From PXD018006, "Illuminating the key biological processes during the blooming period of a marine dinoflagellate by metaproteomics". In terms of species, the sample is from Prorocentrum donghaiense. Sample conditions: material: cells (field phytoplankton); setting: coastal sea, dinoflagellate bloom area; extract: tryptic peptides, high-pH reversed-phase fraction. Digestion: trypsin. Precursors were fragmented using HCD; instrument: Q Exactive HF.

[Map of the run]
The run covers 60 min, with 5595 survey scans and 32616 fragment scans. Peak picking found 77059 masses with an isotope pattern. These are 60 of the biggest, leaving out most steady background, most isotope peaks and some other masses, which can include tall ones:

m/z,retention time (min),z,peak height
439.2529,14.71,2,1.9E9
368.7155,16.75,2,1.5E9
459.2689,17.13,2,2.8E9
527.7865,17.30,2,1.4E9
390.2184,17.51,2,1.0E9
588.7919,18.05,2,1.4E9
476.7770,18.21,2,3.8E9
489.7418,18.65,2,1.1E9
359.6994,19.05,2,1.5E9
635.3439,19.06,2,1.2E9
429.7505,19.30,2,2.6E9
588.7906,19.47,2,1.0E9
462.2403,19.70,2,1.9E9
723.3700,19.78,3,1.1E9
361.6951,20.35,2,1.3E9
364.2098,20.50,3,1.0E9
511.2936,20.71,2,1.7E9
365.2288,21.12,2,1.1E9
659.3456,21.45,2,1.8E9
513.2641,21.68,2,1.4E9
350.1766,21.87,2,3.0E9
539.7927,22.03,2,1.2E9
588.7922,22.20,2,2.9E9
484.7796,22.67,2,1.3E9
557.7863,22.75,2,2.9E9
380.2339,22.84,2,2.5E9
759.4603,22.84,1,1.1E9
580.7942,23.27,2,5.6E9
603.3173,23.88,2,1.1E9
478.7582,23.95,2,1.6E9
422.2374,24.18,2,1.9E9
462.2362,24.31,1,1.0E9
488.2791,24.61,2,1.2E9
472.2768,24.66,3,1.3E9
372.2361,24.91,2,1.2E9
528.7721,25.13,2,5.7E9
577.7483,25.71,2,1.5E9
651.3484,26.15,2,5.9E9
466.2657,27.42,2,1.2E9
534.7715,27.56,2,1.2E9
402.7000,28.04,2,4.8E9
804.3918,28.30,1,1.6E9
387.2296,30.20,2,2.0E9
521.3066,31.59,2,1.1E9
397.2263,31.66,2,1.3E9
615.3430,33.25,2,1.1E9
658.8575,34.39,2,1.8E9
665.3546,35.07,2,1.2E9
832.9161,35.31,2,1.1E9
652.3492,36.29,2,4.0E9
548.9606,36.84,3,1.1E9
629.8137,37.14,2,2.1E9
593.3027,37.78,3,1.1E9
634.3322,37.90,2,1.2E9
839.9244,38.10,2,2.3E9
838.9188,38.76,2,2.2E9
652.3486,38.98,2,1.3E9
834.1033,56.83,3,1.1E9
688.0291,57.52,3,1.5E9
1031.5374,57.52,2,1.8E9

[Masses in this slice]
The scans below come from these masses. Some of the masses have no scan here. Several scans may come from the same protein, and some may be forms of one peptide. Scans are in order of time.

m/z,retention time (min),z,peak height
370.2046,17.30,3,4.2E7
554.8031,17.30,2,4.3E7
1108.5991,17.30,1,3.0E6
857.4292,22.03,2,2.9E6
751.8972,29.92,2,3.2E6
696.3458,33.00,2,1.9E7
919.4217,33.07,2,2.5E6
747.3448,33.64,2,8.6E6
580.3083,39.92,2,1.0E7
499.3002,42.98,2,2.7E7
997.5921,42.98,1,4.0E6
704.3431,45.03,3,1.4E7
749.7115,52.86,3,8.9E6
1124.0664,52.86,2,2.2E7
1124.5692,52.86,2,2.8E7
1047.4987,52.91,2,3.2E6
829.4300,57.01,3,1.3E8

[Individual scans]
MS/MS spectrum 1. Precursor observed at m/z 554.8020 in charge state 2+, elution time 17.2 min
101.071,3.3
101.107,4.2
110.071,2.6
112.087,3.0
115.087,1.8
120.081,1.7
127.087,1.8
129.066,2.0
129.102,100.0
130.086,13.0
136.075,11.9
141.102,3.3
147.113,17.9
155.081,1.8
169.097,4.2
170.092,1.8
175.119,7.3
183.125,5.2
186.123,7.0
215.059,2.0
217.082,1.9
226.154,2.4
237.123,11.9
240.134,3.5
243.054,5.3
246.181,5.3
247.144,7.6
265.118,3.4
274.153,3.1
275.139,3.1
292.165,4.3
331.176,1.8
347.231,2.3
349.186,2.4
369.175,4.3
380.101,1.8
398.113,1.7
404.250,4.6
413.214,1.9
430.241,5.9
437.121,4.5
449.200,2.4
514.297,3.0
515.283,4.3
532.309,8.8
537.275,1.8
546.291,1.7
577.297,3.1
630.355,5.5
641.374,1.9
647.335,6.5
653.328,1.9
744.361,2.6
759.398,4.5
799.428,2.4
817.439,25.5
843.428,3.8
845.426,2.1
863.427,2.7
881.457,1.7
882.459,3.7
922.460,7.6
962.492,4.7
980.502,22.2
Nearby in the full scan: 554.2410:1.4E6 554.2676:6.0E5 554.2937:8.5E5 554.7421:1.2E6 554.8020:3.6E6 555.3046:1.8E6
Proposed peptides:
  KYGIDQGTVK [almost certain]
Marked peaks: immonium Q 101.071, a1 101.107, y1-H2O 129.102, y1-NH3 130.086, immonium Y 136.075, y1 147.113, y2 246.181, b2-H2O 274.153, b2-NH3 275.139, b2 292.165, b3-H2O 331.176, y3 347.231, b3 349.186, y4 404.250, int. YGID 449.200, y5-H2O 514.297, y5-NH3 515.283, y5 532.309, prec-NH3^2 546.291, b5 577.297, y6 647.335, b7-H2O 744.361, y8-H2O 799.428, y8 817.439, b8 863.427, b9 962.492, y9 980.502

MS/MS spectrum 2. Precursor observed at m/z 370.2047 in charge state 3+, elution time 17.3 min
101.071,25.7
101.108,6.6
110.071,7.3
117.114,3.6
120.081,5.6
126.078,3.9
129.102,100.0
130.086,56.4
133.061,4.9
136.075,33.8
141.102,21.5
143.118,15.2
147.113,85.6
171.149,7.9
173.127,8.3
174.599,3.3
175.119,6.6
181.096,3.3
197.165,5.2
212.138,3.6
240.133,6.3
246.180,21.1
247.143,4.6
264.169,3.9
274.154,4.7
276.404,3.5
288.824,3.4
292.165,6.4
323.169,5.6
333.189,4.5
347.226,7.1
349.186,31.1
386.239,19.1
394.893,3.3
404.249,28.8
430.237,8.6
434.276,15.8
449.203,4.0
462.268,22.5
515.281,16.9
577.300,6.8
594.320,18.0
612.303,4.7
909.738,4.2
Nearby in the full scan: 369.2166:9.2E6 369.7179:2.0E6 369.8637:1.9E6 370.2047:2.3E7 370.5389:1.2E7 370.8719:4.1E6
Same neutral mass as scan 1, in a different charge state and at about the same time. The peaks in common include that scan's b2, b3, b5, y1, y2, y3 and y4.
Proposed peptides:
  KYGIDQGTVK [almost certain]
Marked peaks: immonium Q 101.071, a1 101.108, y1-H2O 129.102, y1-NH3 130.086, immonium Y 136.075, y1 147.113, y2 246.180, a2 264.169, b2-H2O 274.154, b2 292.165, y3 347.226, b3 349.186, y4-H2O 386.239, y4 404.249, a4 434.276, int. YGID 449.203, b4 462.268, y5-NH3 515.281, b5 577.300

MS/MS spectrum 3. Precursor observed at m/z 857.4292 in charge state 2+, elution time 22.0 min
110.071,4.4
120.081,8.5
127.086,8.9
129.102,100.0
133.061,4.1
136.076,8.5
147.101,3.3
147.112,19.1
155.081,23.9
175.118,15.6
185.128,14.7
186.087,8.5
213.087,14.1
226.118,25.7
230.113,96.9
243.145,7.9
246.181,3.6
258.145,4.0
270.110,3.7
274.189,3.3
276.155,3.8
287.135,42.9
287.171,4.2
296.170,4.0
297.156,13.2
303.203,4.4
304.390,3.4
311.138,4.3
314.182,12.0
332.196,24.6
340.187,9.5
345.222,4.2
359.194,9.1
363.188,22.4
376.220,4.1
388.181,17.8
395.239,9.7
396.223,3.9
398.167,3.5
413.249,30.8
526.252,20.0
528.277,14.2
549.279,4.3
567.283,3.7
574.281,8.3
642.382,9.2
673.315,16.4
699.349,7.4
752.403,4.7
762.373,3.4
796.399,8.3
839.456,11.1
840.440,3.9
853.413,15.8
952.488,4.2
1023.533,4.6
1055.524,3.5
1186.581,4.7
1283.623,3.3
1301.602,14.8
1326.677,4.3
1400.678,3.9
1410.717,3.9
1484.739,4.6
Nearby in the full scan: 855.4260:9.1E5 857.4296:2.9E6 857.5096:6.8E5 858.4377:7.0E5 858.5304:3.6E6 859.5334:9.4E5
Proposed peptides:
  ANKVDYAVGHGTLTGPN [almost certain]
Marked peaks: immonium H 110.071, int. GP-CO 127.086, y1 133.061, immonium Y 136.076, int. GP 155.081, b2 186.087, y2-NH3 213.087, y2 230.113, int. NK 243.145, y3-NH3 270.110, y3 287.135, b3-H2O 296.170, b3-NH3 297.156, b3 314.182, y4 388.181, b4-H2O 395.239, b4-NH3 396.223, b4 413.249, b5 528.277, b7 762.373, y8 796.399, y9 853.413, y10 952.488, b10 1055.524, y12 1186.581, y13 1301.602, b13 1326.677, y14 1400.678, b15 1484.739

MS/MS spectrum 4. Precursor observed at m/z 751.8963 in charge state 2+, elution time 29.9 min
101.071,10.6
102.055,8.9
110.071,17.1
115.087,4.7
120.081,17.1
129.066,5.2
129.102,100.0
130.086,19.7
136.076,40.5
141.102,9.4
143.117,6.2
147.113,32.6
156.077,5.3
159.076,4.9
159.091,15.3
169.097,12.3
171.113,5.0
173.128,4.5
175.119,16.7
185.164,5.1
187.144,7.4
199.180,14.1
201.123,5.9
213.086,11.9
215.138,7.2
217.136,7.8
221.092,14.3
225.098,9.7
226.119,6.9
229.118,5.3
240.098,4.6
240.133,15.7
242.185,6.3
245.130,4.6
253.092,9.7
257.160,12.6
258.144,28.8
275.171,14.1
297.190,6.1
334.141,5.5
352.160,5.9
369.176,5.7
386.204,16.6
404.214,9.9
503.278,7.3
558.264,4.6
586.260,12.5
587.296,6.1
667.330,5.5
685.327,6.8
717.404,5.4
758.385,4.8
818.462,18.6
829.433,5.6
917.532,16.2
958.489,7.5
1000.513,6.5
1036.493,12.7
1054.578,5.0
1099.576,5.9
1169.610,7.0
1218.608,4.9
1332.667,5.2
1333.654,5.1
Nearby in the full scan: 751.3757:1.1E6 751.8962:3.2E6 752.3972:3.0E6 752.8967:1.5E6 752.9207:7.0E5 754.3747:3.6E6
Proposed peptides:
  GEPVTAGAFGIVEAGK [more likely than not]
Marked peaks: immonium E 102.055, immonium F 120.081, y1-H2O 129.102, y1-NH3 130.086, y1 147.113, a2 159.076, y3-H2O 257.160, y3-NH3 258.144, y3 275.171, y4-H2O 386.204, y4 404.214, y5 503.278, b11 1000.513, b12 1099.576

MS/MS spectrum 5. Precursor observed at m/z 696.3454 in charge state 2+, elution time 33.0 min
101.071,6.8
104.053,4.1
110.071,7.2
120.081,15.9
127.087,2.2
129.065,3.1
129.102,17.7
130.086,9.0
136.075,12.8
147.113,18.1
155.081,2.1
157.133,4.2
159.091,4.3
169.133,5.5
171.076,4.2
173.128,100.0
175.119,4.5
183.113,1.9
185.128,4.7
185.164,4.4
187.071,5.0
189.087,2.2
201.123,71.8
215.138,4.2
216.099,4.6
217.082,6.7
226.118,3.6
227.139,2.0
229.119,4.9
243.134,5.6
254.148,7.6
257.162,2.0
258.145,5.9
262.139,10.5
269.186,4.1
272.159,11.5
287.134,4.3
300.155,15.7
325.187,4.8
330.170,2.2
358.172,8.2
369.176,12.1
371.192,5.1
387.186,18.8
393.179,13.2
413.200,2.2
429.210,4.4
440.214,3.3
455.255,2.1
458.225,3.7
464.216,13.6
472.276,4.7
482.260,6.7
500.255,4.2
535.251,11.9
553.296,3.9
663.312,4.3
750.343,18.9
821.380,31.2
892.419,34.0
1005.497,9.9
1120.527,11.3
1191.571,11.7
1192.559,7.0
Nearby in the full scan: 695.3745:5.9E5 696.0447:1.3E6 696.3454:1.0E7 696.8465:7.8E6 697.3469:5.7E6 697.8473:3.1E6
Proposed peptides:
  SLADLAASQAAMDK [almost certain]
Marked peaks: immonium Q 101.071, immonium M 104.053, y1-H2O 129.102, y1-NH3 130.086, y1 147.113, int. LA-CO 157.133, a2 173.128, b2-H2O 183.113, int. LA 185.128, int. AD 187.071, b2 201.123, int. SQ 216.099, int. DL 229.119, b3-H2O 254.148, y2 262.139, b3 272.159, int. ASQ 287.134, int. LAD 300.155, int. AASQ 358.172, b4-H2O 369.176, int. ADLA 371.192, b4 387.186, y3 393.179, y4 464.216, b5-H2O 482.260, y5 535.251, b6-H2O 553.296, y6 663.312, y7 750.343, y8 821.380, y9 892.419, y10 1005.497, y11 1120.527, y12 1191.571

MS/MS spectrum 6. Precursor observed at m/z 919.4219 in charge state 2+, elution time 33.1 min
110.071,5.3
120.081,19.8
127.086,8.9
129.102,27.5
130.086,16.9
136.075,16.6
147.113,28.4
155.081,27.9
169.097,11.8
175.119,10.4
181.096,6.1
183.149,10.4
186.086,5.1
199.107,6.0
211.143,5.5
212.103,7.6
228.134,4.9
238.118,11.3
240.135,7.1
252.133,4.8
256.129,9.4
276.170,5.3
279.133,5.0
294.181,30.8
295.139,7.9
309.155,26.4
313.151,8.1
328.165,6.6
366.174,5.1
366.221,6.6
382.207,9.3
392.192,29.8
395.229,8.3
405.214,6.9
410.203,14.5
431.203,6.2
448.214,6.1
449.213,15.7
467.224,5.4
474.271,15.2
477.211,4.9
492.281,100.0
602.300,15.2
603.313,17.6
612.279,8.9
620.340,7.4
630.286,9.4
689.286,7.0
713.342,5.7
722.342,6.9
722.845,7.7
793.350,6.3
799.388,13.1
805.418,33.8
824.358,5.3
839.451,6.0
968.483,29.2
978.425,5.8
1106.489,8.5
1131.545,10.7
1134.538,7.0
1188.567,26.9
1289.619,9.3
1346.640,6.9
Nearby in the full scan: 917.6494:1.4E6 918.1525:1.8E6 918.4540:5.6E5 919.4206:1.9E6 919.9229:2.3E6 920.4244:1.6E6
Proposed peptides:
  [-17.0265]-QEPGPGTGYYGQQPTFK [almost certain]
Marked peaks: immonium F 120.081, int. PG-CO 127.086, y1-H2O 129.102, y1-NH3 130.086, immonium Y 136.075, y1 147.113, int. PG 155.081, int. PT-H2O 181.096, int. GQ 186.086, int. PT 199.107, int. GPG 212.103, int. PGT-H2O 238.118, int. PGP 252.133, int. PGT 256.129, y2-H2O 276.170, y2 294.181, int. PGPG 309.155, int. GPGT 313.151, y3 395.229, int. PGPGT 410.203, int. PGPGTG 467.224, y4-H2O 474.271, int. YGQQ 477.211, y4 492.281, y5-NH3 603.313, y5 620.340, b8-H2O 689.286, y13-H2O^2 713.342, y13^2 722.342, y13^2 13C 722.845, y15^2 799.388, y7 805.418, y8 968.483, y9 1131.545, y10 1188.567, y11 1289.619, y12 1346.640

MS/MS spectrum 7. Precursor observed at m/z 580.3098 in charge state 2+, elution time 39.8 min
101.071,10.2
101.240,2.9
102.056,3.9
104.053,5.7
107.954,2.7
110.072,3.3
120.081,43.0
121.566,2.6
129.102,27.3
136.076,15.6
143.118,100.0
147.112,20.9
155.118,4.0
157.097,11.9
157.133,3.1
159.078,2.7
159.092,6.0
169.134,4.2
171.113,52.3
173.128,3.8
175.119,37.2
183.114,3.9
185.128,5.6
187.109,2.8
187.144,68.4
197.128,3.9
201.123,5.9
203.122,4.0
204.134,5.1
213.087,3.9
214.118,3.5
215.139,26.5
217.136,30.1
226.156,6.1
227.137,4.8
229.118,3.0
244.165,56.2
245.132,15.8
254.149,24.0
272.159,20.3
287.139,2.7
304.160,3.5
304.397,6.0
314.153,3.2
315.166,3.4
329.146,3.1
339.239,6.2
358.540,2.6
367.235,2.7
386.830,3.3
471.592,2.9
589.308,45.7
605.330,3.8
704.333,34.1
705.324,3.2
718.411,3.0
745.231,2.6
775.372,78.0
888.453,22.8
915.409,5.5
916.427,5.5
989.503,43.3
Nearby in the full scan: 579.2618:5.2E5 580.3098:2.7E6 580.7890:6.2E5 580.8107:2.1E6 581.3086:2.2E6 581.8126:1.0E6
Proposed peptides:
  AVTLADWVER [almost certain]
Marked peaks: immonium E 102.056, a2 143.118, int. LA-CO 157.133, immonium W 159.092, b2 171.113, int. VT-CO 173.128, y1 175.119, int. VT-H2O 183.114, int. LA 185.128, int. TL-CO 187.144, int. TL-H2O 197.128, int. VT 201.123, int. TL 215.139, int. VE 229.118, a3 244.165, b3-H2O 254.149, b3 272.159, y2 304.160, b4-H2O 367.235, y4 589.308, y5 704.333, y6 775.372, y7 888.453, y8 989.503

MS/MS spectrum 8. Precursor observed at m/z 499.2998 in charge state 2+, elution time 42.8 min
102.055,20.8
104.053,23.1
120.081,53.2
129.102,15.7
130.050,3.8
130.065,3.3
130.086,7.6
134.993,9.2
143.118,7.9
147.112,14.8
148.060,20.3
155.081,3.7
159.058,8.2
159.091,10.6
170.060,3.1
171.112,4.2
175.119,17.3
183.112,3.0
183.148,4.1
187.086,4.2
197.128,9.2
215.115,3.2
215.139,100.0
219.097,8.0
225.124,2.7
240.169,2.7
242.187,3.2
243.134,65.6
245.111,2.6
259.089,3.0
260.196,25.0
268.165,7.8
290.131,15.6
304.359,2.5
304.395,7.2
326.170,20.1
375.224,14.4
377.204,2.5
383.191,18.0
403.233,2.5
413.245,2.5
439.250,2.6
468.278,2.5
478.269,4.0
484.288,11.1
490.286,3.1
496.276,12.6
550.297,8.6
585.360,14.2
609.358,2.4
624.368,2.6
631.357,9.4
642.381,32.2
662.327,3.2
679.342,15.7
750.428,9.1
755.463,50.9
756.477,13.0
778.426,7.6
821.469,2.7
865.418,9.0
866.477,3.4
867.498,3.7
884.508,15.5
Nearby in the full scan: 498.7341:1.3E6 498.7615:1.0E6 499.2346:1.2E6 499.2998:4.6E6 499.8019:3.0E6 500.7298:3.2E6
Proposed peptides:
  IELGPLDLK [almost certain]
Marked peaks: immonium E 102.055, y1-H2O 129.102, y1-NH3 130.086, int. LG-CO 143.118, y1 147.112, int. GP 155.081, int. LG 171.112, a2 215.139, b2-H2O 225.124, y2-H2O 242.187, b2 243.134, y2 260.196, int. LGP 268.165, int. PLD 326.170, y3 375.224, int. GPLD 383.191, y5 585.360, y6-H2O 624.368, y6 642.381, y7 755.463, y8 884.508

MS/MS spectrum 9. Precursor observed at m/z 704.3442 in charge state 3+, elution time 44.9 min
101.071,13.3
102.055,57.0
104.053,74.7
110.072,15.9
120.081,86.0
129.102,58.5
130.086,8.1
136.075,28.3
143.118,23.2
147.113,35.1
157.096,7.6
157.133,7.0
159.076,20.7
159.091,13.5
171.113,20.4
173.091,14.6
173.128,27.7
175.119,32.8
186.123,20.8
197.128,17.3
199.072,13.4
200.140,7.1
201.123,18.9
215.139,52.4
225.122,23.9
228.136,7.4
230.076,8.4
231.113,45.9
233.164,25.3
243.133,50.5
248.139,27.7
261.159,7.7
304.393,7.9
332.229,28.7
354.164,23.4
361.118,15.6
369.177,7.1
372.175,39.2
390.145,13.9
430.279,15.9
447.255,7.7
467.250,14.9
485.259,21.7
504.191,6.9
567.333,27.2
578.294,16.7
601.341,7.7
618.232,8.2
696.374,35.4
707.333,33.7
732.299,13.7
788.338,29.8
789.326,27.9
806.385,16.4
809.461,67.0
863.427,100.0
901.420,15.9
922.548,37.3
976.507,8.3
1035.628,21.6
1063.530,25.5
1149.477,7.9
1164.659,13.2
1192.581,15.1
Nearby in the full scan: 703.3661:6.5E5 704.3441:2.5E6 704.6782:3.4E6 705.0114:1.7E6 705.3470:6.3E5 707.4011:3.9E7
Proposed peptides:
  QFMDNLGLESIGVEMDGKK [almost certain]
Marked peaks: a1 101.071, immonium E 102.055, immonium M 104.053, immonium F 120.081, y1-H2O 129.102, y1-NH3 130.086, y1 147.113, a2 248.139, y3 332.229, int. MDN 361.118, b3-NH3 390.145, y4 447.255, b4-H2O 504.191, y5 578.294, b5-H2O 618.232, y6 707.333, b6-NH3 732.299, b7-H2O 788.338, b7-NH3 789.326, y8 863.427, b8-H2O 901.420, y9 976.507, y10 1063.530, y11 1192.581

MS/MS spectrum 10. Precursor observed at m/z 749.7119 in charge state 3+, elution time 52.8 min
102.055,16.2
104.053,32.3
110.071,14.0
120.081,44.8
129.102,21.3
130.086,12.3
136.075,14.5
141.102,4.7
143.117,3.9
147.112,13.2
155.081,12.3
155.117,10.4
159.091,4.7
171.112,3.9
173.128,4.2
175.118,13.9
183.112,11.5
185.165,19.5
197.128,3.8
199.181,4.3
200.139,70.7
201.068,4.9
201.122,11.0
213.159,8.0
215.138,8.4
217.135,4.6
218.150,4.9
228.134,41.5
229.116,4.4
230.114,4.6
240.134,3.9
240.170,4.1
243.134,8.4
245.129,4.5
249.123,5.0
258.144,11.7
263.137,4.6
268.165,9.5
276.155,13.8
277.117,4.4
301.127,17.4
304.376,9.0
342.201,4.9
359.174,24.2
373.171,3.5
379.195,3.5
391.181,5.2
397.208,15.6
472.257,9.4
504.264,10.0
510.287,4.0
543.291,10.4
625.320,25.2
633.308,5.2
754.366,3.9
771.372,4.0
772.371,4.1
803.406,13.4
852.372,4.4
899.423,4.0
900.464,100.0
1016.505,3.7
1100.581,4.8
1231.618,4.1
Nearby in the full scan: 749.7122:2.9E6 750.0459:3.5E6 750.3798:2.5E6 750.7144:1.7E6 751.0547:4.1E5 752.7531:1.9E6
Proposed peptides:
  NIMLATGSEVMSLPGIELDEK [almost certain]
Marked peaks: immonium E 102.055, immonium M 104.053, y1-H2O 129.102, y1-NH3 130.086, int. GI-CO 143.117, y1 147.112, int. PG 155.081, int. GI 171.112, int. SL-CO 173.128, int. SL-H2O 183.112, a2 200.139, int. SL 201.122, int. IE-CO 215.138, int. IM-CO 217.135, b2 228.134, int. EV 229.116, int. ATG 230.114, int. IE 243.134, int. IM 245.129, y2-H2O 258.144, int. LPG 268.165, y2 276.155, b3 359.174, y3-H2O 373.171, y3 391.181, int. PGIE 397.208, b4 472.257, y4 504.264, int. PGIEL 510.287, b5 543.291, int. PGIELD 625.320, y5 633.308, b8-NH3 771.372, y7 803.406, b9-H2O 899.423, y8 900.464, b10 1016.505, y10 1100.581, y11 1231.618

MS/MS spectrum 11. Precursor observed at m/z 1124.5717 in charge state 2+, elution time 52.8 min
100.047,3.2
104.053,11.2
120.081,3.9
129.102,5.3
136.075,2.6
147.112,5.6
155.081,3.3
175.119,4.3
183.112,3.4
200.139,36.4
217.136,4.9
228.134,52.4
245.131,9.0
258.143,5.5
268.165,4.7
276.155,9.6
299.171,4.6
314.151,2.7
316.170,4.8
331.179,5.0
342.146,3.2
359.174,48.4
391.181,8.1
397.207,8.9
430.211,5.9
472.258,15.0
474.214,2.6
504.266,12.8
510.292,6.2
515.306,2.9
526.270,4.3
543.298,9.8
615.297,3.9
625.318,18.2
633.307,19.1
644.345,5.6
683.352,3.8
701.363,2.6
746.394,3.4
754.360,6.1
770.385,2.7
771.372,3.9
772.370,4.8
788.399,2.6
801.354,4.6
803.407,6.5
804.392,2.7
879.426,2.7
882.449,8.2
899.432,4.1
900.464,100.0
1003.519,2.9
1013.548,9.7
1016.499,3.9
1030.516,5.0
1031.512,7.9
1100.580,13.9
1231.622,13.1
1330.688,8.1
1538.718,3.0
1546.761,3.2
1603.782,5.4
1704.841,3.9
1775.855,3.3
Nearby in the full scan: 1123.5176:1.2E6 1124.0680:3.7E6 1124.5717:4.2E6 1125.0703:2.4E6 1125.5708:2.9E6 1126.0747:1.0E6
Proposed peptides:
  NIMLATGSEVMSLPGIELDEK at M+1 [almost certain]
Marked peaks: immonium M 104.053, y1-H2O 129.102, y1 147.112, int. PG 155.081, a2 200.139, int. IM-CO 217.136, b2 228.134, int. IM 245.131, y2-H2O 258.143, int. LPG 268.165, y2 276.155, int. MLA 316.170, a3 331.179, b3-NH3 342.146, b3 359.174, y3 391.181, int. PGIE 397.207, b4 472.258, y4 504.266, int. PGIEL 510.292, b5-NH3 526.270, b5 543.298, y5-H2O 615.297, int. PGIELD 625.318, y5 633.307, b6 644.345, b7-H2O 683.352, b7 701.363, y6 746.394, b8-H2O 770.385, b8-NH3 771.372, b8-NH3 13C 772.370, b8 788.399, y7 803.407, y17-H2O^2 879.426, y8-H2O 882.449, b9-H2O 899.432, y8 900.464, y9 1013.548, b10 1016.499, y10 1100.580, y11 1231.622, y12 1330.688, y14 1546.761, y15 1603.782, y16 1704.841, y17 1775.855

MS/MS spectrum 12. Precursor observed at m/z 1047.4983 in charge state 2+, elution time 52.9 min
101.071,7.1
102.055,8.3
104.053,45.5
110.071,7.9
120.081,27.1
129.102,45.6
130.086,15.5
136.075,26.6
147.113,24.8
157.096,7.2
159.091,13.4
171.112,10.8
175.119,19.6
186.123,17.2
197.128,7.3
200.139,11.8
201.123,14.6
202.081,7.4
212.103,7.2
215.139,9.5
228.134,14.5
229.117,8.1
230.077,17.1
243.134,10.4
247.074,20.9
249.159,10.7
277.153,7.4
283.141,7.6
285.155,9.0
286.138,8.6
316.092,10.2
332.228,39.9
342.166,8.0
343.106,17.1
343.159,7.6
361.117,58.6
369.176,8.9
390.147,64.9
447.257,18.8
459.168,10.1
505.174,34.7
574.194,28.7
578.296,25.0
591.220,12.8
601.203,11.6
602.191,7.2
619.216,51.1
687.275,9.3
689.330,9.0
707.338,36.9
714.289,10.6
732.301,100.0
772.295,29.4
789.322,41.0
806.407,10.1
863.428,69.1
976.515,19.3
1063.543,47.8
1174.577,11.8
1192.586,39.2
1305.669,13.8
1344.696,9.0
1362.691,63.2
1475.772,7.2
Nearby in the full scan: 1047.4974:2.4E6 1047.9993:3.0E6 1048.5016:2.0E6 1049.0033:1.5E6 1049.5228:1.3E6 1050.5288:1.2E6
Against scan 9, this peptide measures about 17.03 Da lighter. Shared peaks include scan 9's y3, y4, y5, y6, y8, y9, y10 and y11.
Proposed peptides:
  [-17.0265]-QFMDNLGLESIGVEMDGKK [almost certain]
Marked peaks: immonium Q 101.071, immonium E 102.055, immonium M 104.053, immonium F 120.081, y1-H2O 129.102, y1-NH3 130.086, y1 147.113, int. GV 157.096, int. LG 171.112, int. GK 186.123, int. NL-CO 200.139, int. SI 201.123, int. DN-CO 202.081, int. LE-CO 215.139, int. NL 228.134, int. VE 229.117, int. DN 230.077, int. LE 243.134, int. MD 247.074, int. NLG 285.155, int. GVE 286.138, y3 332.228, int. DNL 343.159, int. MDN 361.117, b3 390.147, y4 447.257, b4 505.174, y5 578.296, a5 591.220, b5-H2O 601.203, b5-NH3 602.191, b5 619.216, y6-H2O 689.330, y6 707.338, b6-H2O 714.289, b6 732.301, b7-NH3 772.295, b7 789.322, y7 806.407, y8 863.428, y9 976.515, y10 1063.543, y11-H2O 1174.577, y11 1192.586, y12 1305.669, y13 1362.691, y14 1475.772

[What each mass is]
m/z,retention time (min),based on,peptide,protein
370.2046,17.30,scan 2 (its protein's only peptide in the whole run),KYGIDQGTVK,Cytochrome b5 heme-binding domain-containing protein (A0ABN9S3P8) (rests on one peptide)
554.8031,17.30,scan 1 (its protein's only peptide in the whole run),KYGIDQGTVK,Cytochrome b5 heme-binding domain-containing protein (A0ABN9S3P8) (rests on one peptide)
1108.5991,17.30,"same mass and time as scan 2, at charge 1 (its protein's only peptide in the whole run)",KYGIDQGTVK,Cytochrome b5 heme-binding domain-containing protein (A0ABN9S3P8) (rests on one peptide)
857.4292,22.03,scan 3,ANKVDYAVGHGTLTGPN,Dihydrolipoyl dehydrogenase (A0ABN9RX77)
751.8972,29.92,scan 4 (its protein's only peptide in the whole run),GEPVTAGAFGIVEAGK (uncertain),"PH domain-containing protein (A0ABN9X7F8), if the peptide is right (rests on one peptide)"
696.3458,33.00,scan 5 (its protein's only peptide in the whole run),SLADLAASQAAMDK,Uncharacterized protein (A0ABN9SJD3) (rests on one peptide)
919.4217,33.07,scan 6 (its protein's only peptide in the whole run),[-17.0265]-QEPGPGTGYYGQQPTFK,Uncharacterized protein (A0ABN9X461) (rests on one peptide)
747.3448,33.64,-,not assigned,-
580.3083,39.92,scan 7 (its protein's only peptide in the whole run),AVTLADWVER,Uncharacterized protein (A0ABN9PG79) (rests on one peptide)
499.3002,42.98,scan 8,IELGPLDLK,proline--tRNA ligase (A0ABN9U7X3)
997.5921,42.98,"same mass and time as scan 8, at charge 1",IELGPLDLK,proline--tRNA ligase (A0ABN9U7X3)
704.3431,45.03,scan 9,QFMDNLGLESIGVEMDGKK,Dihydrolipoyl dehydrogenase (A0ABN9RX77)
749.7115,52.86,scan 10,NIMLATGSEVMSLPGIELDEK,Dihydrolipoyl dehydrogenase (A0ABN9RX77)
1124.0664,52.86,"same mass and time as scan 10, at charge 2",NIMLATGSEVMSLPGIELDEK,Dihydrolipoyl dehydrogenase (A0ABN9RX77)
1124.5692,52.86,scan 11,NIMLATGSEVMSLPGIELDEK at M+1,Dihydrolipoyl dehydrogenase (A0ABN9RX77)
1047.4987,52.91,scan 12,[-17.0265]-QFMDNLGLESIGVEMDGKK,Dihydrolipoyl dehydrogenase (A0ABN9RX77)
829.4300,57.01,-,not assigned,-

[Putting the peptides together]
- Scans 3, 9, 10, 11 and 12: 3 peptides of Dihydrolipoyl dehydrogenase (PCOR1329_LOCUS24523, A0ABN9RX77, Prorocentrum cordatum). These scans cover residues 22-38, 56-76 and 196-214 of its 798 residues.